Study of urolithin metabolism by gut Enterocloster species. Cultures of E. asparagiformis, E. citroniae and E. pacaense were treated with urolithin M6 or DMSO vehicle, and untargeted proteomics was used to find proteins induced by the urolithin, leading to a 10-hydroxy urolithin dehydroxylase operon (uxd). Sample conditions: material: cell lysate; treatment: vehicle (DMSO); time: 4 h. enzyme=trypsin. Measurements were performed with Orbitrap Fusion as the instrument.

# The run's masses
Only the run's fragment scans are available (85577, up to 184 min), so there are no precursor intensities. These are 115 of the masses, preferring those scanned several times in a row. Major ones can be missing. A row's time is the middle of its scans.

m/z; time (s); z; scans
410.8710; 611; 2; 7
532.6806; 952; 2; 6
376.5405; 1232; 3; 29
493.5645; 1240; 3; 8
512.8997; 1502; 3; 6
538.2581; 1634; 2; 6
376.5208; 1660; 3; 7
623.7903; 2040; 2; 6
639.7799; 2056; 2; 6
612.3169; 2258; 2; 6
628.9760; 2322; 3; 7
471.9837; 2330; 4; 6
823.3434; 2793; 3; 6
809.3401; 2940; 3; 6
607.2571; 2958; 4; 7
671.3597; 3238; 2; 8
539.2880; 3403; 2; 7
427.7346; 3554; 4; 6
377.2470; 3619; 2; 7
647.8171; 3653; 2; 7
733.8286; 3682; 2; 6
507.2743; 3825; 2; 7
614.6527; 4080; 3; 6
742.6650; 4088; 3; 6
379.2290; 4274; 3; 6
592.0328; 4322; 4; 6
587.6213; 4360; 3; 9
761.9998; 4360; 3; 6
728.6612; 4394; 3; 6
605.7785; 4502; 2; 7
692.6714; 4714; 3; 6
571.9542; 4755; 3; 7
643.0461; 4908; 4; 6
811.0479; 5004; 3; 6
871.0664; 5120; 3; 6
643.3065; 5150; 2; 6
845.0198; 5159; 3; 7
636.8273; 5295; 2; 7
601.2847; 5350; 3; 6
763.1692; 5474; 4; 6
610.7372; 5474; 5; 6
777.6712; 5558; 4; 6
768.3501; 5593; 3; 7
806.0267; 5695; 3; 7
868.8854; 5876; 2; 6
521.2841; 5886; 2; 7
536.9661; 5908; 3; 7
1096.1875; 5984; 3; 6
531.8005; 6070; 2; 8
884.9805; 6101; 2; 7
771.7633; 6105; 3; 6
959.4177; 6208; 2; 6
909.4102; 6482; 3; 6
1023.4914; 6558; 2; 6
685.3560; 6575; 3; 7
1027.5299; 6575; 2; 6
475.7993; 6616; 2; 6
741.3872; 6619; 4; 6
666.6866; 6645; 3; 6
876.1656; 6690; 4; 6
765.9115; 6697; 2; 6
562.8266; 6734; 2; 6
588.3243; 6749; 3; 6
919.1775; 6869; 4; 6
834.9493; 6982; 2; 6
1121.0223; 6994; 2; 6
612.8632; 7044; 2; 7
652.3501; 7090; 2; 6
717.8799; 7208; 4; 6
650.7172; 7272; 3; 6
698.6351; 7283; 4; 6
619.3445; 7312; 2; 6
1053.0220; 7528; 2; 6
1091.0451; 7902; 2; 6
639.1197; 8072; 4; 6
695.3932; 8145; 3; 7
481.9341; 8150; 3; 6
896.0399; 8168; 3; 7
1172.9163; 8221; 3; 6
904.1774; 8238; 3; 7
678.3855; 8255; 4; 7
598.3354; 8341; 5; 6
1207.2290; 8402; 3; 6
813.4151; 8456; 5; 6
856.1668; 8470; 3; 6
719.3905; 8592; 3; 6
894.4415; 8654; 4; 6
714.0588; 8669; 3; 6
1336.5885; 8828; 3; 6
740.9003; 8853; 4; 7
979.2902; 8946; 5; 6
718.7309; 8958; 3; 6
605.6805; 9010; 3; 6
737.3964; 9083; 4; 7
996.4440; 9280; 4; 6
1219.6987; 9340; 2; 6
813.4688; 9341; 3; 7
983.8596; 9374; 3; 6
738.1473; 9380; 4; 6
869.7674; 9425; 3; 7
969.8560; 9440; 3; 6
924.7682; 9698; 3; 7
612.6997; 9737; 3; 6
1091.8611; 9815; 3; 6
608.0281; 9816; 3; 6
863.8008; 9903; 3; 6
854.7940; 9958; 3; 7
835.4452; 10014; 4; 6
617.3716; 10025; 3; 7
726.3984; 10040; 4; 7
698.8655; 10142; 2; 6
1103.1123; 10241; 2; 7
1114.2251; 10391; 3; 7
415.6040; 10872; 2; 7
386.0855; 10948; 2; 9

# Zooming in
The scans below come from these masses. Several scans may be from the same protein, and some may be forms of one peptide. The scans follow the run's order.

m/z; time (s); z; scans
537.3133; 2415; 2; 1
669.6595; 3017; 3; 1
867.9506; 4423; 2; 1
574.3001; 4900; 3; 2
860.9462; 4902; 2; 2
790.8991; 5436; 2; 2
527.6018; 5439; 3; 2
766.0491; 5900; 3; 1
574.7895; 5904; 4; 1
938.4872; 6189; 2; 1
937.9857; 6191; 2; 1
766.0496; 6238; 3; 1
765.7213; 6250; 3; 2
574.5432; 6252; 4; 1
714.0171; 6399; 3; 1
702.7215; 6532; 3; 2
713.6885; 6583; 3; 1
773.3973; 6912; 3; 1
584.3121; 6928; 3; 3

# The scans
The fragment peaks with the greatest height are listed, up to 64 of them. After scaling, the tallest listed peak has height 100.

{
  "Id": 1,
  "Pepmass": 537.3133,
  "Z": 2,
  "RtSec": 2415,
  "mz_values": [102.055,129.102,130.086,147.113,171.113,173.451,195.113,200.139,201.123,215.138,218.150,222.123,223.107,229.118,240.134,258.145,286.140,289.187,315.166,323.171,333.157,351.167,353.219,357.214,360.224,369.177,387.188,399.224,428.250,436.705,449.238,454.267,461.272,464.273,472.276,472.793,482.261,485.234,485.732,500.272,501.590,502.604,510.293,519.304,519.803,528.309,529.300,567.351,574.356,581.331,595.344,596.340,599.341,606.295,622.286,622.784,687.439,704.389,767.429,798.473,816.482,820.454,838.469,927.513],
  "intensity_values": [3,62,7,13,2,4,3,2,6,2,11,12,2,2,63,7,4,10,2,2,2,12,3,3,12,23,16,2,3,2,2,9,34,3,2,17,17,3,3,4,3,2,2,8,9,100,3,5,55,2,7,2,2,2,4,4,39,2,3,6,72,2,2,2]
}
Ion assignments: 147.113 = y1 +K, 218.150 = y2 +A, 289.187 = y3 +A, 360.224 = y4 +A, 461.272 = y5 +T, 574.356 = y6 +L, 687.439 = y7 +I, 816.482 = y8 +E, 472.793 = y9 2+ +K, 258.145 = b2 +EK, 387.188 = b3 +E, 500.272 = b4 +I, 927.513 = b9, 129.102 = y1-H2O, 130.086 = y1-NH3, 200.139 = y2-H2O, 201.123 = y2-NH3, 798.473 = y8-H2O, 240.134 = b2-H2O, 369.177 = b3-H2O, 482.261 = b4-H2O, 595.344 = b5-H2O, 767.429 = b7-H2O, 838.469 = b8-H2O, 102.055 = a1, 472.276 = a4, 528.309 = precursor-H2O 2+, 215.138 = int(LT), 315.166 = int(TAAA), 357.214 = int(LTAA)
Likeliest peptide: EKEILTAAAK - almost certain, 99%

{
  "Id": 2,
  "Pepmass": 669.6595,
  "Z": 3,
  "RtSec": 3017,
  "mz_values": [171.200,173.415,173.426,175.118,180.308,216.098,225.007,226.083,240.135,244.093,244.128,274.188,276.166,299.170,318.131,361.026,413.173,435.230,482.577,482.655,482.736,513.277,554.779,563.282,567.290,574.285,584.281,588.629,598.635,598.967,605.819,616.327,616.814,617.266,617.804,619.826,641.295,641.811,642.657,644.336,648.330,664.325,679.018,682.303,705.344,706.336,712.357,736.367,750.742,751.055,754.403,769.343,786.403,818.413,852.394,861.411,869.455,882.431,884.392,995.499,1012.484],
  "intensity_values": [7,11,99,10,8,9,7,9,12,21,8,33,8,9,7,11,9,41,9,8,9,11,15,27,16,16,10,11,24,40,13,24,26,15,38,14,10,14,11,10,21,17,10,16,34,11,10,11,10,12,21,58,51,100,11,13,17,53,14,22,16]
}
Ion assignments: 175.118 = y1 +R, 682.303 = y6, 882.431 = y8 +IS, 995.499 = y9 +I, 712.357 = y13 2+, 588.629 = y16 3+ +KPD, 244.093 = b2 +NE, 769.343 = b7, 884.392 = b8 +D, 1012.484 = b9 +K, 563.282 = b10 2+ +I, 619.826 = b11 2+ +I, 226.083 = b2-H2O, 216.098 = a2, 648.330 = precursor-CH4SO 3+, 641.295 = int(PDANDK)
Likeliest peptide: NEKPDANDKIISGM[+15.9949]VM[+15.9949]GR - almost certain, 99%

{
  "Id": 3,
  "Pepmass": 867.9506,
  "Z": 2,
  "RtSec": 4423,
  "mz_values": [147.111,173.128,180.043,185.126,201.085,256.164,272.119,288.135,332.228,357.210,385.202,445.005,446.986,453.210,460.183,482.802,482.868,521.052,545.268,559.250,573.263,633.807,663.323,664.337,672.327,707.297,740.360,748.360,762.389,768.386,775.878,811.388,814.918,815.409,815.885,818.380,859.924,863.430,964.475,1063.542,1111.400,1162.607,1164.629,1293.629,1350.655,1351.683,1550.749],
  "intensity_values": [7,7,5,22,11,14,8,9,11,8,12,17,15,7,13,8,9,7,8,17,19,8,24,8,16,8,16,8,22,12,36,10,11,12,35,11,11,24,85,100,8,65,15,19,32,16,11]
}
Ion assignments: 147.111 = y1 +K, 332.228 = y3 +GK, 663.323 = y6 +SED, 762.389 = y7 +V, 863.430 = y8 +T, 964.475 = y9 +T, 1063.542 = y10 +V, 1162.607 = y11 +V, 740.360 = y14 2+ +EGM, 1550.749 = y15 +A, 775.878 = y15 2+, 811.388 = y16 2+ +A, 185.126 = b2 +IA, 256.164 = b3 +A, 385.202 = b4 +E, 573.263 = b6 +GM, 672.327 = b7 +V, 357.210 = a4, 545.268 = a6, 272.119 = int(AAE), 288.135 = int(GMV)
Likeliest peptide: IAAEGMVVTTVSEDGKK - almost certain, 99%

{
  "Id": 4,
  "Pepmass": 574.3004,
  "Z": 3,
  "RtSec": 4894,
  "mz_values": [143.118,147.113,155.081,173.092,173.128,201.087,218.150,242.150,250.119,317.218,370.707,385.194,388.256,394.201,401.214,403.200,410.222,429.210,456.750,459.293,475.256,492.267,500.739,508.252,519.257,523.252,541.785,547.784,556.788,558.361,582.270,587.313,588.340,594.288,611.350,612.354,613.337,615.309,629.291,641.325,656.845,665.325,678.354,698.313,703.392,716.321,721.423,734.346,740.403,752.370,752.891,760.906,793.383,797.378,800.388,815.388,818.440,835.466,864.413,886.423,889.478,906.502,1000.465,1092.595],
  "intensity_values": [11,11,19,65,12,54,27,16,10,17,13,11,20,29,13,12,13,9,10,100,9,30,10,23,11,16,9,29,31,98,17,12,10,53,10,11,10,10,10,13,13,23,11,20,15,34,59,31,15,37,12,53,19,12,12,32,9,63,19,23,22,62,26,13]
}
Ion assignments: 147.113 = y1 +K, 218.150 = y2 +A, 317.218 = y3 +V, 388.256 = y4 +A, 459.293 = y5 +A, 558.361 = y6 +V, 721.423 = y7 +Y, 835.466 = y8 +N, 906.502 = y9 +A, 1092.595 = y11 +SV, 703.392 = y14 2+ +GKQ, 760.906 = y15 2+ +D, 201.087 = b2 +AE, 629.291 = b6, 716.321 = b7 +S, 815.388 = b8 +V, 886.423 = b9 +A, 1000.465 = b10 +N, 500.739 = b10 2+, 582.270 = b11 2+ +Y, 752.370 = b15 2+, 818.440 = y8-NH3, 889.478 = y9-NH3, 698.313 = b7-H2O, 797.378 = b8-H2O, 173.092 = a2, 242.150 = int(VAA), 401.214 = int(GKQS), 429.210 = int(DGKQ)
Likeliest peptide: AEDGKQSVANYVAAVAK - almost certain, 99%

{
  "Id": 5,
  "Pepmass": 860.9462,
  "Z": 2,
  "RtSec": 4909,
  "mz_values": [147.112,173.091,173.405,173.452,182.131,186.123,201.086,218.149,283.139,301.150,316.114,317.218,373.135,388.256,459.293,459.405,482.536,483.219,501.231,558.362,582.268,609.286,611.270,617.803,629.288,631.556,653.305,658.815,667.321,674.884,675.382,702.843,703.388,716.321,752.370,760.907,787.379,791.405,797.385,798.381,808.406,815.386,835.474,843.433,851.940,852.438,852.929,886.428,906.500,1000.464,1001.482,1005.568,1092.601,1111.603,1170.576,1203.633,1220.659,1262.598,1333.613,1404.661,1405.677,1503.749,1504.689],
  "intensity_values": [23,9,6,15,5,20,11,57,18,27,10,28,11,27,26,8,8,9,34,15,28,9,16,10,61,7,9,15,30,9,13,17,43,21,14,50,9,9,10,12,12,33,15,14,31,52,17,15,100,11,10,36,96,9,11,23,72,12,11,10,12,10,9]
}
The same neutral mass as scan 4, at another charge and at about the same time. The peaks in common include scan 4's y4, y5, y6, y8, y9, y11, y14 2+ and y15 2+.
Ion assignments: 147.112 = y1 +K, 218.149 = y2 +A, 317.218 = y3 +V, 388.256 = y4 +A, 459.293 = y5 +A, 558.362 = y6 +V, 835.474 = y8 +NY, 906.500 = y9 +A, 1005.568 = y10 +V, 1092.601 = y11 +S, 1220.659 = y12 +Q, 674.884 = y13 2+ +K, 703.388 = y14 2+ +G, 760.907 = y15 2+ +D, 201.086 = b2 +AE, 316.114 = b3 +D, 373.135 = b4 +G, 501.231 = b5 +K, 629.288 = b6 +Q, 716.321 = b7 +S, 815.386 = b8 +V, 886.428 = b9 +A, 1000.464 = b10 +N, 582.268 = b11 2+ +Y, 1262.598 = b12 +V, 667.321 = b13 2+ +A, 1404.661 = b14 +A, 702.843 = b14 2+, 1503.749 = b15 +V, 752.370 = b15 2+, 1203.633 = y12-NH3, 483.219 = b5-H2O, 611.270 = b6-H2O, 797.385 = b8-H2O, 658.815 = b13-NH3 2+, 173.091 = a2, 851.940 = precursor-H2O 2+, 852.438 = precursor-NH3 2+, 186.123 = int(GK), 301.150 = int(DGK), 675.382 = y13 2+ M+1
Likeliest peptide: AEDGKQSVANYVAAVAK - almost certain, 99%

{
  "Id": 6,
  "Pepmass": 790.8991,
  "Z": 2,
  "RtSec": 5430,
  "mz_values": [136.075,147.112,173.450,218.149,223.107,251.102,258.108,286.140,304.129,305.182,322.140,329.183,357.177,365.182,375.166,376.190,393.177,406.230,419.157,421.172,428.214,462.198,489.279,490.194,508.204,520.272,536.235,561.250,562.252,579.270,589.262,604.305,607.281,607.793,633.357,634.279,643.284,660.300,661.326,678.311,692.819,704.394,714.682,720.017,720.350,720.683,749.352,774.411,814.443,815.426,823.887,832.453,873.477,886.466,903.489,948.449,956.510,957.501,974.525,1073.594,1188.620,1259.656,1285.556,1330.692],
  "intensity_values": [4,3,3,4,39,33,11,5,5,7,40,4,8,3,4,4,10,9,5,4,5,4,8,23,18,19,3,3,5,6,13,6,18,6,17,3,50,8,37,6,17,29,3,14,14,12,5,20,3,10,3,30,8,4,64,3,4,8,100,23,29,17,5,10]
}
Ion assignments: 147.112 = y1 +K, 218.149 = y2 +A, 305.182 = y3 +S, 406.230 = y4 +T, 520.272 = y5 +N, 633.357 = y6 +L, 704.394 = y7 +A, 832.453 = y8 +Q, 903.489 = y9 +A, 974.525 = y10 +A, 1073.594 = y11 +V, 1188.620 = y12 +D, 1259.656 = y13 +A, 1330.692 = y14 +A, 251.102 = b2 +SY, 322.140 = b3 +A, 393.177 = b4 +A, 508.204 = b5 +D, 678.311 = b7 +VA, 749.352 = b8 +A, 948.449 = b10 +QA, 814.443 = y8-H2O, 815.426 = y8-NH3, 886.466 = y9-NH3, 956.510 = y10-H2O, 957.501 = y10-NH3, 304.129 = b3-H2O, 375.166 = b4-H2O, 490.194 = b5-H2O, 589.262 = b6-H2O, 660.300 = b7-H2O, 223.107 = a2, 365.182 = a4, 258.108 = int(AAD), 286.140 = int(ADV), 329.183 = int(LNT), 357.177 = int(AADV), 421.172 = int(YAAD), 136.075 = immonium Y
Likeliest peptide: SYAADVAAQALNTSAK - almost certain, 99%

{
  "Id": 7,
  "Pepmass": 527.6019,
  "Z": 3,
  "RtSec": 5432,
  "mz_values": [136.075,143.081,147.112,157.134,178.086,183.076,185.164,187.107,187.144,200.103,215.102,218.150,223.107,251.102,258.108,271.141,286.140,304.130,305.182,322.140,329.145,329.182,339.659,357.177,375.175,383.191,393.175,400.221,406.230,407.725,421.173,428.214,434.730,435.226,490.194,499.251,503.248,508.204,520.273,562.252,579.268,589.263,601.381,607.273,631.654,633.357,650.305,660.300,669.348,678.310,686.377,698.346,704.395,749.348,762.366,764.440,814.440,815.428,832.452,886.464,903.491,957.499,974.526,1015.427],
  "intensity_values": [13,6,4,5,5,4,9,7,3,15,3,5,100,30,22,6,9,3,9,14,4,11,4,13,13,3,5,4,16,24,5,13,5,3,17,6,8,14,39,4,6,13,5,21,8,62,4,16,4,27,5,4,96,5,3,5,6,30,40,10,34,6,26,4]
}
The same neutral mass as scan 6, in a different charge state and at about the same time. Shared peaks include scan 6's y3, y4, y5, y6, y7, y8, y9 and y10.
Ion assignments: 147.112 = y1 +K, 218.150 = y2 +A, 305.182 = y3 +S, 406.230 = y4 +T, 520.273 = y5 +N, 633.357 = y6 +L, 704.395 = y7 +A, 832.452 = y8 +Q, 903.491 = y9 +A, 974.526 = y10 +A, 251.102 = b2 +SY, 322.140 = b3 +A, 393.175 = b4 +A, 508.204 = b5 +D, 607.273 = b6 +V, 678.310 = b7 +A, 749.348 = b8 +A, 503.248 = y5-NH3, 686.377 = y7-H2O, 814.440 = y8-H2O, 815.428 = y8-NH3, 407.725 = y8-H2O 2+, 886.464 = y9-NH3, 957.499 = y10-NH3, 304.130 = b3-H2O, 490.194 = b5-H2O, 589.263 = b6-H2O, 660.300 = b7-H2O, 223.107 = a2, 143.081 = int(AA), 187.107 = int(DV-CO), 200.103 = int(AQ), 215.102 = int(DV), 258.108 = int(AAD), 271.141 = int(AAQ), 286.140 = int(ADV), 329.182 = int(LNT), 357.177 = int(AADV), 400.221 = int(ALNT), 421.173 = int(YAAD), 136.075 = immonium Y
Likeliest peptide: SYAADVAAQALNTSAK - almost certain, 99%

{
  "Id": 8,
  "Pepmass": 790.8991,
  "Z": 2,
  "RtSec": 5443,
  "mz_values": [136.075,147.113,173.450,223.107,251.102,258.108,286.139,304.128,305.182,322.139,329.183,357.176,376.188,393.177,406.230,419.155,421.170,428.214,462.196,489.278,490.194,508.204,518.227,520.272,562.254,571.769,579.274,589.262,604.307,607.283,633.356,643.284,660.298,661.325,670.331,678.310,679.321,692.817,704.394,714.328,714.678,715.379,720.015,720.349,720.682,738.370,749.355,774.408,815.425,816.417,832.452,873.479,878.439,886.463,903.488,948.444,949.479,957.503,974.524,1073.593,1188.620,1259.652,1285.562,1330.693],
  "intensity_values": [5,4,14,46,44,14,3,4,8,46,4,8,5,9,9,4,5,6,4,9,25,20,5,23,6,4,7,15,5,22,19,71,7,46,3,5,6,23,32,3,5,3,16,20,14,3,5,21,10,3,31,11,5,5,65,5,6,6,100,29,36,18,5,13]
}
The same precursor as scan 6 and at about the same time. Shared peaks include scan 6's y7, y8, y9, y10, y11, y12, y13 and y14.
Ion assignments: 147.113 = y1 +K, 305.182 = y3 +SA, 406.230 = y4 +T, 520.272 = y5 +N, 633.356 = y6 +L, 704.394 = y7 +A, 832.452 = y8 +Q, 903.488 = y9 +A, 974.524 = y10 +A, 1073.593 = y11 +V, 1188.620 = y12 +D, 1259.652 = y13 +A, 1330.693 = y14 +A, 251.102 = b2 +SY, 322.139 = b3 +A, 393.177 = b4 +A, 508.204 = b5 +D, 678.310 = b7 +VA, 948.444 = b10 +AQA, 815.425 = y8-NH3, 886.463 = y9-NH3, 957.503 = y10-NH3, 738.370 = y15-H2O 2+, 304.128 = b3-H2O, 490.194 = b5-H2O, 589.262 = b6-H2O, 660.298 = b7-H2O, 223.107 = a2, 258.108 = int(AAD), 286.139 = int(ADV), 329.183 = int(LNT), 357.176 = int(AADV), 421.170 = int(YAAD), 136.075 = immonium Y
Likeliest peptide: SYAADVAAQALNTSAK - almost certain, 99%

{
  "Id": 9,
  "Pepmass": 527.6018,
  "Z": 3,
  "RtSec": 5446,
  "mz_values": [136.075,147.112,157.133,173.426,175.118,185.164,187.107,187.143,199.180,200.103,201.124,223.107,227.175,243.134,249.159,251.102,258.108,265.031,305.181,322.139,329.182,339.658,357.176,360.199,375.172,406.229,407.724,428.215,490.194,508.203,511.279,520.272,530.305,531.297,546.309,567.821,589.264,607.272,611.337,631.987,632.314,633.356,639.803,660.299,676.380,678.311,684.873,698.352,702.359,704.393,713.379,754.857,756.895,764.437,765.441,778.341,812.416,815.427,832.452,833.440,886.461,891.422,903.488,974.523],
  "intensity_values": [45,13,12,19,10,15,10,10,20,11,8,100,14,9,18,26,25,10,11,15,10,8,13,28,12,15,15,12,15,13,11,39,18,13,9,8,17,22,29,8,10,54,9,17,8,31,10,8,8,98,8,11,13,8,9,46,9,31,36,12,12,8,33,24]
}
Same neutral mass as scan 6, at another charge and at about the same time. Shared peaks include that scan's y3, y4, y5, y6, y7, y8, y9 and y10.
Ion assignments: 147.112 = y1 +K, 305.181 = y3 +SA, 406.229 = y4 +T, 520.272 = y5 +N, 633.356 = y6 +L, 704.393 = y7 +A, 832.452 = y8 +Q, 903.488 = y9 +A, 974.523 = y10 +A, 251.102 = b2 +SY, 322.139 = b3 +A, 508.203 = b5 +AD, 607.272 = b6 +V, 678.311 = b7 +A, 201.124 = y2-NH3, 815.427 = y8-NH3, 407.724 = y8-H2O 2+, 886.461 = y9-NH3, 490.194 = b5-H2O, 589.264 = b6-H2O, 660.299 = b7-H2O, 223.107 = a2, 200.103 = int(AQ), 258.108 = int(AAD), 329.182 = int(LNT), 357.176 = int(AADV), 136.075 = immonium Y
Likeliest peptide: SYAADVAAQALNTSAK - almost certain, 99%

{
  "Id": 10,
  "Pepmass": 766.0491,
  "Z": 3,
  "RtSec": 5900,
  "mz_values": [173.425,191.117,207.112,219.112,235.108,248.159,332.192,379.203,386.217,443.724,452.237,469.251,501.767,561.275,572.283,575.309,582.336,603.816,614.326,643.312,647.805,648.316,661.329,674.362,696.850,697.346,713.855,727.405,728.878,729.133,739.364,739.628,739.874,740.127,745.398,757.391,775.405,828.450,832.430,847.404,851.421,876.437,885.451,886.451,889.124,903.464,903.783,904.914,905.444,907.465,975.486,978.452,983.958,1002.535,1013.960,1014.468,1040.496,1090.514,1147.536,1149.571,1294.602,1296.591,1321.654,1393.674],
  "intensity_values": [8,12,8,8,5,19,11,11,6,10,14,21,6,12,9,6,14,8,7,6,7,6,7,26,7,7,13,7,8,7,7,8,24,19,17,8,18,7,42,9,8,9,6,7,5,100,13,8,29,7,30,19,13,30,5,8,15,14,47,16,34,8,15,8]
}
Ion assignments: 332.192 = y4, 469.251 = y5 +H, 582.336 = y6 +I, 745.398 = y7 +Y, 832.430 = y8 +S, 903.464 = y9 +A, 452.237 = y9 2+, 1002.535 = y10 +V, 501.767 = y10 2+, 575.309 = y11 2+ +F, 603.816 = y12 2+ +G, 1321.654 = y13 +N[+0.9840], 661.329 = y13 2+, 696.850 = y14 2+ +A, 561.275 = b4, 674.362 = b5 +I, 775.405 = b6 +T, 975.486 = b8 +EA, 1090.514 = b9 +N[+0.9840], 1147.536 = b10 +G, 1294.602 = b11 +F, 647.805 = b11 2+, 1393.674 = b12 +V, 697.346 = b12 2+, 885.451 = y9-H2O, 757.391 = b6-H2O, 379.203 = b6-H2O 2+, 443.724 = b7-H2O 2+, 905.444 = b16-H2O 2+, 886.451 = y9-H2O M+1
Likeliest peptide: RFEQITEAN[+0.9840]GFVASYIHAGGK - almost certain, 99%

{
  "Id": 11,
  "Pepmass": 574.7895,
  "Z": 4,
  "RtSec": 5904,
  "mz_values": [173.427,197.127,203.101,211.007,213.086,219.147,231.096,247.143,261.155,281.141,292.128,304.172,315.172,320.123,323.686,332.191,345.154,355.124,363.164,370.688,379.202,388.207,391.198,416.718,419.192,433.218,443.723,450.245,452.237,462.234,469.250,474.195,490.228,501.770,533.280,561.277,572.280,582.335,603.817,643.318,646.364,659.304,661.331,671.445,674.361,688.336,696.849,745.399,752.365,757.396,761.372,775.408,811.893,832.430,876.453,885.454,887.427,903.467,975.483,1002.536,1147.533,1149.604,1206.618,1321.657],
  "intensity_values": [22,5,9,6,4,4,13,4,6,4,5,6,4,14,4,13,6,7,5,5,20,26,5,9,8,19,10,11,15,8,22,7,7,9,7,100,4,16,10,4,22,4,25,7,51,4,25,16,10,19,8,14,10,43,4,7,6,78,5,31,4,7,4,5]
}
Same neutral mass as scan 10, at another charge and at about the same time. Recurring here: scan 10's y9, y9 2+, y10, y10 2+, y12 2+, y13, y13 2+ and y14 2+.
Ion assignments: 261.155 = y3 +GGK, 332.191 = y4 +A, 469.250 = y5 +H, 582.335 = y6 +I, 745.399 = y7 +Y, 832.430 = y8 +S, 416.718 = y8 2+, 903.467 = y9 +A, 452.237 = y9 2+, 1002.536 = y10 +V, 501.770 = y10 2+, 1149.604 = y11 +F, 1206.618 = y12 +G, 603.817 = y12 2+, 1321.657 = y13 +N[+0.9840], 661.331 = y13 2+, 696.849 = y14 2+ +A, 761.372 = y15 2+ +E, 811.893 = y16 2+ +T, 304.172 = b2 +RF, 433.218 = b3 +E, 561.277 = b4 +Q, 281.141 = b4 2+, 674.361 = b5 +I, 775.408 = b6 +T, 388.207 = b6 2+, 975.483 = b8 +EA, 1147.533 = b10 +N[+0.9840]G, 885.454 = y9-H2O, 752.365 = y15-H2O 2+, 757.396 = b6-H2O, 379.202 = b6-H2O 2+, 887.427 = b7-NH3, 443.723 = b7-H2O 2+, 688.336 = b12-H2O 2+, 533.280 = a4, 646.364 = a5, 203.101 = int(TE-CO), 213.086 = int(TE-H2O), 219.147 = int(FV-CO), 231.096 = int(TE), 247.143 = int(FV), 320.123 = int(N[+0.9840]GF), 419.192 = int(N[+0.9840]GFV)
Likeliest peptide: RFEQITEAN[+0.9840]GFVASYIHAGGK - almost certain, 99%

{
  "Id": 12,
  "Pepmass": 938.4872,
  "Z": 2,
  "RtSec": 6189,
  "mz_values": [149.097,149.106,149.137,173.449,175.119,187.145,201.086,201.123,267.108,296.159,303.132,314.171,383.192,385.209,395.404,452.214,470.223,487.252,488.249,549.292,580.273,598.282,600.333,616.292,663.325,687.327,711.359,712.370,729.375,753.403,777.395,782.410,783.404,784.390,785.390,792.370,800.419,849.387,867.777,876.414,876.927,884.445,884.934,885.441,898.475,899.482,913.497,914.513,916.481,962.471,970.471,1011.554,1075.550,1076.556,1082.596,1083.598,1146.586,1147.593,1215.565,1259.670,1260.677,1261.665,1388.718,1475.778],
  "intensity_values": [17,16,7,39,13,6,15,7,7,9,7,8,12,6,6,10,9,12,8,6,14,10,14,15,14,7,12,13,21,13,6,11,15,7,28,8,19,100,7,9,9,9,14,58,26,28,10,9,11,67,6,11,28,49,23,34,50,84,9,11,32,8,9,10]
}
Ion assignments: 175.119 = y1 +R, 663.325 = y5, 792.370 = y6 +E, 849.387 = y7 +G, 962.471 = y8 +I, 1075.550 = y9 +I, 1146.586 = y10 +A, 1259.670 = y11 +I, 201.086 = b2 +EA, 314.171 = b3 +L, 616.292 = b6 +SSQ, 729.375 = b7 +I, 800.419 = b8 +A, 913.497 = b9 +I, 1083.598 = b11 +IG, 785.390 = y7-CH4SO, 898.475 = y8-CH4SO, 1011.554 = y9-CH4SO, 1082.596 = y10-CH4SO, 296.159 = b3-H2O, 383.192 = b4-H2O, 470.223 = b5-H2O, 598.282 = b6-H2O, 711.359 = b7-H2O, 782.410 = b8-H2O, 201.123 = int(LS), 303.132 = int(SSQ), 899.482 = y8-CH4SO M+1, 1076.556 = y9 M+1, 1147.593 = y10 M+1, 1260.677 = y11 M+1
Likeliest peptide: EALSSQIAIIGENM[+15.9949]NIR at M+1 - almost certain, 99%

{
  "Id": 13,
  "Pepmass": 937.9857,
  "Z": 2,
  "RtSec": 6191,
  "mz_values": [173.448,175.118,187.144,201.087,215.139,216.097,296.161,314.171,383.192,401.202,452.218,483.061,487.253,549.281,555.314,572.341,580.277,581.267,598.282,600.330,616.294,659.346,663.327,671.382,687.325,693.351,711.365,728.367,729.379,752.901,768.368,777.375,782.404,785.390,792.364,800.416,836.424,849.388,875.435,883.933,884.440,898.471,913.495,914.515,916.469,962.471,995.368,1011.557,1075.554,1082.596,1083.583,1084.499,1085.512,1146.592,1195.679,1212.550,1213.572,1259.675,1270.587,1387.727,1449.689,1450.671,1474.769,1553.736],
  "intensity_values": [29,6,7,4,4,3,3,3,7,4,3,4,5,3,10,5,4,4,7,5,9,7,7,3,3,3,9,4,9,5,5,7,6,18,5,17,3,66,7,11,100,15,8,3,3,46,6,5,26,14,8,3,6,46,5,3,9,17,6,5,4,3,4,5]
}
Ion assignments: 175.118 = y1 +R, 549.281 = y4 +M[+15.9949]NI, 663.327 = y5 +N, 792.364 = y6 +E, 849.388 = y7 +G, 962.471 = y8 +I, 1075.554 = y9 +I, 1146.592 = y10 +A, 1259.675 = y11 +I, 1387.727 = y12 +Q, 1474.769 = y13 +S, 201.087 = b2 +EA, 314.171 = b3 +L, 401.202 = b4 +S, 616.294 = b6 +SQ, 729.379 = b7 +I, 800.416 = b8 +A, 913.495 = b9 +I, 728.367 = y6-CH4SO, 785.390 = y7-CH4SO, 898.471 = y8-CH4SO, 1011.557 = y9-CH4SO, 1082.596 = y10-CH4SO, 1195.679 = y11-CH4SO, 296.161 = b3-H2O, 383.192 = b4-H2O, 598.282 = b6-H2O, 711.365 = b7-H2O, 782.404 = b8-H2O, 216.097 = int(SQ)
Likeliest peptide: EALSSQIAIIGENM[+15.9949]NIR - almost certain, 99%

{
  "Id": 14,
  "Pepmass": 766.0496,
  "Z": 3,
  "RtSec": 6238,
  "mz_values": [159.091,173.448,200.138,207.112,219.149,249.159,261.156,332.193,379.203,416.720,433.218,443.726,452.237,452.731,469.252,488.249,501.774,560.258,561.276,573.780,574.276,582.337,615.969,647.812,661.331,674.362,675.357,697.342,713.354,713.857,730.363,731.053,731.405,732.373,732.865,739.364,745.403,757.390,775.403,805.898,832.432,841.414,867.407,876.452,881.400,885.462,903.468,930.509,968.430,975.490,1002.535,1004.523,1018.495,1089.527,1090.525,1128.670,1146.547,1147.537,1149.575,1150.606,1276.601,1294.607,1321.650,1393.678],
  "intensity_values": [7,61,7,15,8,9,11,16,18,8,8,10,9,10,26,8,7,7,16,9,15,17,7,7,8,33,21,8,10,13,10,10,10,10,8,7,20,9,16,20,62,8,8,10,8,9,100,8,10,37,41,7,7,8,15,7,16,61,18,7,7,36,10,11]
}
The same precursor as scan 10, but 6 min later. The peaks in common include scan 10's y7, y8, y9, y9 2+, y10, y10 2+, y13 and y13 2+.
Ion assignments: 261.156 = y3 +GGK, 332.193 = y4 +A, 469.252 = y5 +H, 582.337 = y6 +I, 745.403 = y7 +Y, 832.432 = y8 +S, 416.720 = y8 2+, 903.468 = y9 +A, 452.237 = y9 2+, 1002.535 = y10 +V, 501.774 = y10 2+, 1321.650 = y13 +N[+0.9840]GF, 661.331 = y13 2+, 433.218 = b3 +RFE, 561.276 = b4 +Q, 674.362 = b5 +I, 775.403 = b6 +T, 452.731 = b7 2+ +E, 975.490 = b8 +A, 488.249 = b8 2+, 1090.525 = b9 +N[+0.9840], 1147.537 = b10 +G, 574.276 = b10 2+, 1294.607 = b11 +F, 647.812 = b11 2+, 1393.678 = b12 +V, 697.342 = b12 2+, 732.865 = b13 2+ +A, 1018.495 = b18 2+, 885.462 = y9-H2O, 757.390 = b6-H2O, 379.203 = b6-H2O 2+, 443.726 = b7-H2O 2+, 1276.601 = b11-H2O
Likeliest peptide: RFEQITEAN[+0.9840]GFVASYIHAGGK - highly likely, 95%

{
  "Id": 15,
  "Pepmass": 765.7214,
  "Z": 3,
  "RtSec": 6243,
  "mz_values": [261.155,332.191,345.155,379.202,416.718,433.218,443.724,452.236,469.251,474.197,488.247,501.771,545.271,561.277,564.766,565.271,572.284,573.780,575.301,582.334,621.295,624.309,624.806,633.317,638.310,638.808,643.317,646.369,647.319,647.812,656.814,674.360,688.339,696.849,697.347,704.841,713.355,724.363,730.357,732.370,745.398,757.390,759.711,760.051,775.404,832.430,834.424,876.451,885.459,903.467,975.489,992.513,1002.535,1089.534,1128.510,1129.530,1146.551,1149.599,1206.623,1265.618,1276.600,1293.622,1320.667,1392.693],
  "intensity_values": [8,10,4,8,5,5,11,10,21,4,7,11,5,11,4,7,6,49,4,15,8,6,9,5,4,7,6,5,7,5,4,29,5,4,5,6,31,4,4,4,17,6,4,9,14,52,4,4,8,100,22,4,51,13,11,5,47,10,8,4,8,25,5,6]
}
Compared with scan 10, the neutral mass is about 0.98 Da lighter. Shared peaks include scan 10's y6, y7, y8, y9, y9 2+, y10, y10 2+ and y11 2+. Shifted by that mass, divided by the ion's charge: that scan's b9 to 1089.534, b10 to 1146.551, b11 to 1293.622, b11 2+ to 647.319, b12 to 1392.693.
Ion assignments: 261.155 = y3 +GGK, 332.191 = y4 +A, 469.251 = y5 +H, 582.334 = y6 +I, 745.398 = y7 +Y, 832.430 = y8 +S, 416.718 = y8 2+, 903.467 = y9 +A, 452.236 = y9 2+, 1002.535 = y10 +V, 501.771 = y10 2+, 1149.599 = y11 +F, 575.301 = y11 2+, 1206.623 = y12 +G, 1320.667 = y13 +N, 433.218 = b3 +RFE, 561.277 = b4 +Q, 674.360 = b5 +I, 775.404 = b6 +T, 975.489 = b8 +EA, 488.247 = b8 2+, 1089.534 = b9 +N, 545.271 = b9 2+, 1146.551 = b10 +G, 573.780 = b10 2+, 1293.622 = b11 +F, 647.319 = b11 2+, 1392.693 = b12 +V, 696.849 = b12 2+, 732.370 = b13 2+ +A, 885.459 = y9-H2O, 379.202 = b6-H2O 2+, 443.724 = b7-H2O 2+, 1129.530 = b10-NH3, 565.271 = b10-NH3 2+, 1276.600 = b11-NH3, 638.310 = b11-H2O 2+, 688.339 = b12-NH3 2+, 646.369 = a5, 1265.618 = a11, 759.711 = precursor-H2O 3+, 760.051 = precursor-NH3 3+, 697.347 = b12 2+ M+1
Likeliest peptide: RFEQITEANGFVASYIHAGGK - almost certain, 99%

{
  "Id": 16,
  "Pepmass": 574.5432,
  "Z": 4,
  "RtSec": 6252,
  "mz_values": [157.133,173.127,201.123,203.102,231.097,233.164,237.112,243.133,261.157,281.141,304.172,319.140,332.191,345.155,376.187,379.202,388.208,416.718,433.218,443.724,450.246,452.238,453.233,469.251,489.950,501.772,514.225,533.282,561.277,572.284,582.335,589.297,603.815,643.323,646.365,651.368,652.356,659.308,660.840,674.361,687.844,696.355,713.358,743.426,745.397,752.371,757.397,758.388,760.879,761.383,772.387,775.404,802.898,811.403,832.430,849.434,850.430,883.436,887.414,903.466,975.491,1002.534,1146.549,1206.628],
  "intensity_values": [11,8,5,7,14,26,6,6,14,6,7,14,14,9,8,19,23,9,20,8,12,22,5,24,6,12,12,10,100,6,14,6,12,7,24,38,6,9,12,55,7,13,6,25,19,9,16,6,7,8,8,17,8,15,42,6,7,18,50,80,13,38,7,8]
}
Same neutral mass as scan 15, in a different charge state and at about the same time. Shared peaks include that scan's y7, y8, y8 2+, y9, y9 2+, y10, y10 2+ and y12.
Ion assignments: 261.157 = y3 +GGK, 332.191 = y4 +A, 469.251 = y5 +H, 582.335 = y6 +I, 745.397 = y7 +Y, 832.430 = y8 +S, 416.718 = y8 2+, 903.466 = y9 +A, 452.238 = y9 2+, 1002.534 = y10 +V, 501.772 = y10 2+, 1206.628 = y12 +GF, 603.815 = y12 2+, 660.840 = y13 2+ +N, 696.355 = y14 2+ +A, 760.879 = y15 2+ +E, 811.403 = y16 2+ +T, 304.172 = b2 +RF, 433.218 = b3 +E, 561.277 = b4 +Q, 281.141 = b4 2+, 674.361 = b5 +I, 775.404 = b6 +T, 388.208 = b6 2+, 975.491 = b8 +EA, 1146.549 = b10 +NG, 752.371 = y15-NH3 2+, 757.397 = b6-H2O, 758.388 = b6-NH3, 379.202 = b6-H2O 2+, 887.414 = b7-NH3, 443.724 = b7-H2O 2+, 687.844 = b12-H2O 2+, 533.282 = a4, 646.365 = a5, 203.102 = int(TE-CO), 231.097 = int(TE), 319.140 = int(NGF), 761.383 = y15 2+ M+1
Likeliest peptide: RFEQITEANGFVASYIHAGGK - almost certain, 99%

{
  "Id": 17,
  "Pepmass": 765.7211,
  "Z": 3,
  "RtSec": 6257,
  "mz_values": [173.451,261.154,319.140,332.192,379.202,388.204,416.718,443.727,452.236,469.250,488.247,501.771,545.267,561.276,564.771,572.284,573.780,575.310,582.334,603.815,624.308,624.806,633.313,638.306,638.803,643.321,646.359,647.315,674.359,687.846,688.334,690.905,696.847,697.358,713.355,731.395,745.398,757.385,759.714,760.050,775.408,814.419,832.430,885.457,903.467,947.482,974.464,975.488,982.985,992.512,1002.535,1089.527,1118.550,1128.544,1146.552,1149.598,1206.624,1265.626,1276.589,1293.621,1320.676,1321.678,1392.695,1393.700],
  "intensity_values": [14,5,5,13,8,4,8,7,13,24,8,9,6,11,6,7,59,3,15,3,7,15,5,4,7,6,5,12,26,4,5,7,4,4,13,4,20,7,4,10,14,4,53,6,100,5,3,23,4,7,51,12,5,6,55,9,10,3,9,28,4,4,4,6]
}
The same precursor as scan 15 and at about the same time. Shared peaks include that scan's y9, y9 2+, y10, y10 2+, y11, y11 2+, y12 and y13.
Ion assignments: 261.154 = y3 +GGK, 332.192 = y4 +A, 469.250 = y5 +H, 582.334 = y6 +I, 745.398 = y7 +Y, 832.430 = y8 +S, 416.718 = y8 2+, 903.467 = y9 +A, 452.236 = y9 2+, 1002.535 = y10 +V, 501.771 = y10 2+, 1149.598 = y11 +F, 575.310 = y11 2+, 1206.624 = y12 +G, 603.815 = y12 2+, 1320.676 = y13 +N, 561.276 = b4, 674.359 = b5 +I, 775.408 = b6 +T, 388.204 = b6 2+, 975.488 = b8 +EA, 488.247 = b8 2+, 1089.527 = b9 +N, 545.267 = b9 2+, 1146.552 = b10 +G, 573.780 = b10 2+, 1293.621 = b11 +F, 647.315 = b11 2+, 1392.695 = b12 +V, 696.847 = b12 2+, 814.419 = y8-H2O, 885.457 = y9-H2O, 379.202 = b6-H2O 2+, 443.727 = b7-H2O 2+, 1128.544 = b10-H2O, 564.771 = b10-H2O 2+, 1276.589 = b11-NH3, 638.306 = b11-H2O 2+, 638.803 = b11-NH3 2+, 687.846 = b12-H2O 2+, 688.334 = b12-NH3 2+, 1118.550 = a10, 1265.626 = a11, 759.714 = precursor-H2O 3+, 760.050 = precursor-NH3 3+, 319.140 = int(NGF), 1321.678 = y13 M+1, 1393.700 = b12 M+1
Likeliest peptide: RFEQITEANGFVASYIHAGGK - almost certain, 99%

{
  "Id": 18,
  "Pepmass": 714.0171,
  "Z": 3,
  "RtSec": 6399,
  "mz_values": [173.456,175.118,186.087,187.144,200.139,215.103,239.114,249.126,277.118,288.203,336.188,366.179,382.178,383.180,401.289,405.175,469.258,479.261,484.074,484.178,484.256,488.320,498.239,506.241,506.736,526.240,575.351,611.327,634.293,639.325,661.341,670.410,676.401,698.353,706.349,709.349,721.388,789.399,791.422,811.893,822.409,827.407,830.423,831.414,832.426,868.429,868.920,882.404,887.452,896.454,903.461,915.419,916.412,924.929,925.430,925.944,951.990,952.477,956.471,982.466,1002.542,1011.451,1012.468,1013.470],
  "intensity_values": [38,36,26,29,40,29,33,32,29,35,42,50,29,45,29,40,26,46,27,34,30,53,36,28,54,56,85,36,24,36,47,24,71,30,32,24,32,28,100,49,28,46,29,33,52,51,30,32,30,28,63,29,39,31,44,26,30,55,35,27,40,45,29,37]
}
Compared with scan 10, this peptide measures about 156.10 Da lighter. Shared peaks include that scan's y5, y8, y9, y10 and y13 2+. Moved by the same mass: that scan's b4 to 405.175 (b3 here).
Ion assignments: 469.258 = y5, 832.426 = y8 +SYI, 903.461 = y9 +A, 1002.542 = y10 +V, 661.341 = y13 2+ +N[+0.9840]GF, 811.893 = y16 2+ +TEA, 868.429 = y17 2+ +I, 277.118 = b2 +FE, 405.175 = b3 +Q, 916.412 = b8-H2O, 249.126 = a2
Likeliest peptide: FEQITEAN[+0.9840]GFVASYIHAGGK - more likely than not, 80%

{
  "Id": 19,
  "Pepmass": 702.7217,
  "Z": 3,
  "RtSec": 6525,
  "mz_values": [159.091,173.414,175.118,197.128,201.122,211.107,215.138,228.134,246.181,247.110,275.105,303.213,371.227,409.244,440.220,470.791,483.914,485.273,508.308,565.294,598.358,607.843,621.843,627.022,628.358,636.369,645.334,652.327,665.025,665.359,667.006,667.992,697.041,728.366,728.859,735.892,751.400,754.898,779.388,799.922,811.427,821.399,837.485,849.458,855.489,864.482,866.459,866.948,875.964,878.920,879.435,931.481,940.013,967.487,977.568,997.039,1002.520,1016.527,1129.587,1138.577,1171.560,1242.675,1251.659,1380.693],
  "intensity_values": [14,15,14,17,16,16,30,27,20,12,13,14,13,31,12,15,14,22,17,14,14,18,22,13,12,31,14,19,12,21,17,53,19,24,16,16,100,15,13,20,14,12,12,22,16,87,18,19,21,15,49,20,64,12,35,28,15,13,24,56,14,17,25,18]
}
Ion assignments: 246.181 = y2 +VK, 409.244 = y3 +Y, 508.308 = y4 +V, 636.369 = y5 +Q, 751.400 = y6 +D, 864.482 = y7 +L, 977.568 = y8 +L, 1138.577 = y9 +C[+58.0055], 1251.659 = y10 +I, 1380.693 = y11 +E, 754.898 = y12 2+ +K, 875.964 = y14 2+ +EL, 940.013 = y15 2+ +K, 997.039 = y16 2+ +N, 665.025 = y16 3+, 228.134 = b2 +IN, 485.273 = b4 +KE, 598.358 = b5 +L, 855.489 = b7 +KE, 1129.587 = b9 +IC[+58.0055], 565.294 = b9 2+, 1242.675 = b10 +L, 621.843 = b10 2+, 735.892 = b12 2+ +LD, 799.922 = b13 2+ +Q, 849.458 = b14 2+ +V, 866.948 = y14-H2O 2+, 211.107 = b2-NH3, 837.485 = b7-H2O, 697.041 = precursor-NH3 3+, 247.110 = int(IC[+58.0055]-CO), 275.105 = int(IC[+58.0055]), 371.227 = int(KEL), 665.359 = y16 3+ M+1
Likeliest peptide: INKELKEIC[+58.0055]LLDQVYVK - highly likely, 90%

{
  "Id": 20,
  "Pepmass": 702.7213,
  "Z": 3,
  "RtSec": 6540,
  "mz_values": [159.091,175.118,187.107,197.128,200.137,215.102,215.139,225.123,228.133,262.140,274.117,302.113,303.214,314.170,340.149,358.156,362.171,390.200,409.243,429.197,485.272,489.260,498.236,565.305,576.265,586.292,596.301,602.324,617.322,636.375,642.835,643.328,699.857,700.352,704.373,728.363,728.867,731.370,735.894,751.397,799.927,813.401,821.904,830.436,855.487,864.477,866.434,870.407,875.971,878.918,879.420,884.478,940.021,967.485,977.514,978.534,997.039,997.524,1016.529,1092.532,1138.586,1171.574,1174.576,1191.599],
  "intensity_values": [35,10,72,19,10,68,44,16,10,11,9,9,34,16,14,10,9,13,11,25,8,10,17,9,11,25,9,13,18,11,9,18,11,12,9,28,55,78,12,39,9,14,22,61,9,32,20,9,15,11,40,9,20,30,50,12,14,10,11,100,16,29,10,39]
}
Same precursor as scan 19 and at about the same time. Shared peaks include that scan's y3, y5, y6, y7, y9, y14 2+, y15 2+ and y16 2+.
Ion assignments: 409.243 = y3 +YVK, 636.375 = y5 +QV, 751.397 = y6 +D, 864.477 = y7 +L, 1138.586 = y9 +C[+58.0055]L, 875.971 = y14 2+, 940.021 = y15 2+ +K, 997.039 = y16 2+ +N, 228.133 = b2 +IN, 485.272 = b4 +KE, 855.487 = b7 +LKE, 565.305 = b9 2+ +IC[+58.0055], 735.894 = b12 2+ +LLD, 799.927 = b13 2+ +Q, 617.322 = y10-H2O 2+, 200.137 = a2
Likeliest peptide: INKELKEIC[+58.0055]LLDQVYVK - highly likely, 90%

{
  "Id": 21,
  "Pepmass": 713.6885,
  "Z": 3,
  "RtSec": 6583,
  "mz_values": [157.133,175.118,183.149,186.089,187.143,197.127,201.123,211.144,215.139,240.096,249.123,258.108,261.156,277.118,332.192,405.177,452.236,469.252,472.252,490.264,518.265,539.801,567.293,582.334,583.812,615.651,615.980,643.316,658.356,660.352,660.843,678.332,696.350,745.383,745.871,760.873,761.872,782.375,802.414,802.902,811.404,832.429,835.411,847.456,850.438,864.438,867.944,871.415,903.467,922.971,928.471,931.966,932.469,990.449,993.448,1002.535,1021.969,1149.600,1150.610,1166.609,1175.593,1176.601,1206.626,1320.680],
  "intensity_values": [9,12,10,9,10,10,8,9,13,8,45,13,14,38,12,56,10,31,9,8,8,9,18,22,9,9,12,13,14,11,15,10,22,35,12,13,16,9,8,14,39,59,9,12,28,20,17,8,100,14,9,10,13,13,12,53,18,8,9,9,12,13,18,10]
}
Compared with scan 17, the neutral mass is about 156.10 Da lighter. The peaks in common include scan 17's y6, y8, y9, y9 2+, y10, y11, y12 and y13. Shifted by that mass: that scan's b4 to 405.177 (b3 here), b5 to 518.265 (b4 here), b10 to 990.449 (b9 here).
Ion assignments: 261.156 = y3 +GGK, 332.192 = y4 +A, 469.252 = y5 +H, 582.334 = y6 +I, 832.429 = y8 +SY, 903.467 = y9 +A, 452.236 = y9 2+, 1002.535 = y10 +V, 1149.600 = y11 +F, 1206.626 = y12 +G, 1320.680 = y13 +N, 660.843 = y13 2+, 696.350 = y14 2+ +A, 760.873 = y15 2+ +E, 811.404 = y16 2+ +T, 867.944 = y17 2+ +I, 931.966 = y18 2+ +Q, 277.118 = b2 +FE, 405.177 = b3 +Q, 518.265 = b4 +I, 990.449 = b9, 922.971 = y18-H2O 2+, 249.123 = a2, 490.264 = a4, 186.089 = int(AN), 187.143 = int(IT-CO), 197.127 = int(IT-H2O), 215.139 = int(IT), 240.096 = int(EQ-H2O), 258.108 = int(EQ), 932.469 = y18 2+ M+1, 1150.610 = y11 M+1
Likeliest peptide: FEQITEANGFVASYIHAGGK - almost certain, 99%

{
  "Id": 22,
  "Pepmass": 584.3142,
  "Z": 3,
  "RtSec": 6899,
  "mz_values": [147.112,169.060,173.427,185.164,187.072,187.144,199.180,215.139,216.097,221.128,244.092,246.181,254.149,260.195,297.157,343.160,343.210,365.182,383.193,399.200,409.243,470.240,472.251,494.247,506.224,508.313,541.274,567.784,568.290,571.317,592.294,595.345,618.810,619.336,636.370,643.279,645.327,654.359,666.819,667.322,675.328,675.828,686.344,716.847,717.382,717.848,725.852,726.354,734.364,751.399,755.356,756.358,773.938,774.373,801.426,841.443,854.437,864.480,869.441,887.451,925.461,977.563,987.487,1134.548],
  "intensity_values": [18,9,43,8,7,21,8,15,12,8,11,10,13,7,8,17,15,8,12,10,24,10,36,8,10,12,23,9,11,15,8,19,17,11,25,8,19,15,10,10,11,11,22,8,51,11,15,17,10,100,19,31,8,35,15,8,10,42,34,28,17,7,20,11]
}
Against scan 20, the neutral mass is about 355.22 Da lighter. Shared peaks include that scan's y3, y5, y6 and y7.
Ion assignments: 147.112 = y1 +K, 246.181 = y2 +V, 409.243 = y3 +Y, 508.313 = y4 +V, 636.370 = y5 +Q, 751.399 = y6 +D, 864.480 = y7 +L, 977.563 = y8 +L, 774.373 = b6, 887.451 = b7 +L, 734.364 = y6-NH3, 595.345 = b5-H2O, 756.358 = b6-H2O, 869.441 = b7-H2O, 215.139 = a2, 343.160 = int(DQV), 506.224 = int(DQVY)
Likeliest peptide: ELKEIC[+58.0055]LLDQVYVK - highly likely, 90%

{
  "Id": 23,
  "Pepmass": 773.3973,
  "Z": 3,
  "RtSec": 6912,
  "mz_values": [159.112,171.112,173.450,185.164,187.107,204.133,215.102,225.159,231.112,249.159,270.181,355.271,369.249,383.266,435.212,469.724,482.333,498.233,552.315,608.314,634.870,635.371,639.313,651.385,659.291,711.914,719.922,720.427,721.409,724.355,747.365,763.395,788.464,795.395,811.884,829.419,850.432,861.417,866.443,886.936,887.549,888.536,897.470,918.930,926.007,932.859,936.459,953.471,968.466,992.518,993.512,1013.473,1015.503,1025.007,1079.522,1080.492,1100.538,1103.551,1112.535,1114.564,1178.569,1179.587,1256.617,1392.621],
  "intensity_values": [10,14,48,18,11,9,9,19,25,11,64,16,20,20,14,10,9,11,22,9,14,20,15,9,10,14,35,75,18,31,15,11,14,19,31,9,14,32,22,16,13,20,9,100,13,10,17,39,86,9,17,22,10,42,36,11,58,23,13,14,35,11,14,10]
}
Ion assignments: 608.314 = y5, 850.432 = y7 +EI, 1079.522 = y9 +ND, 1178.569 = y10 +V, 639.313 = y11 2+ +V, 747.365 = y13 2+ +TD, 811.884 = y14 2+ +E, 861.417 = y15 2+ +V, 918.930 = y16 2+ +D, 968.466 = y17 2+ +V, 1025.007 = y18 2+ +L, 171.112 = b2 +IG, 270.181 = b3 +V, 383.266 = b4 +L, 482.333 = b5 +V, 1015.503 = y9-CH4SO, 829.419 = y15-CH4SO 2+, 886.936 = y16-CH4SO 2+, 355.271 = a4, 369.249 = int(GVLV)
Likeliest peptide: IGVLVDVETDVVNDEIKDM[+15.9949]AK - almost certain, 99%

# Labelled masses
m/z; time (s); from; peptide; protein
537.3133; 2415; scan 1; EKEILTAAAK; tsf
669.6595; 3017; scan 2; NEKPDANDKIISGM[+15.9949]VM[+15.9949]GR; tsf
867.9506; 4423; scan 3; IAAEGMVVTTVSEDGKK; tsf
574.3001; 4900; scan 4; AEDGKQSVANYVAAVAK; tsf
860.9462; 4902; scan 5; AEDGKQSVANYVAAVAK; tsf
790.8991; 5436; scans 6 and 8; SYAADVAAQALNTSAK; tsf
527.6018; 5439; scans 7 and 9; SYAADVAAQALNTSAK; tsf
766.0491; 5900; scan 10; RFEQITEAN[+0.9840]GFVASYIHAGGK; tsf
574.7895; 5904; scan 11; RFEQITEAN[+0.9840]GFVASYIHAGGK; tsf
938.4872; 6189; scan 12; EALSSQIAIIGENM[+15.9949]NIR at M+1; tsf
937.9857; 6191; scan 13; EALSSQIAIIGENM[+15.9949]NIR; tsf
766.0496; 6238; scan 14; RFEQITEAN[+0.9840]GFVASYIHAGGK; tsf
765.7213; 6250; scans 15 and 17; RFEQITEANGFVASYIHAGGK; tsf
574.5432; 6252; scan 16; RFEQITEANGFVASYIHAGGK; tsf
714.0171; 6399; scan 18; FEQITEAN[+0.9840]GFVASYIHAGGK (uncertain); tsf, if the peptide is right
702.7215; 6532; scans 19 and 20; INKELKEIC[+58.0055]LLDQVYVK; tsf
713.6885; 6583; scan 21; FEQITEANGFVASYIHAGGK; tsf
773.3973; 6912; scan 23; IGVLVDVETDVVNDEIKDM[+15.9949]AK; tsf
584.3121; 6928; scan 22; ELKEIC[+58.0055]LLDQVYVK; tsf

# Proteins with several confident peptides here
- Scans 1, 2, 3, 4, 5, 6, 7, 8, 9, 10, 11, 12, 13, 14, 15, 16, 17, 19, 20, 21, 22 and 23: 11 peptides of Elongation factor Ts (tsf, C0D9G5, [Clostridium] asparagiforme). These scans cover residues 56-72, 93-108, 128-186 and 213-274 of its 311 residues. Scan 18 may belong here too.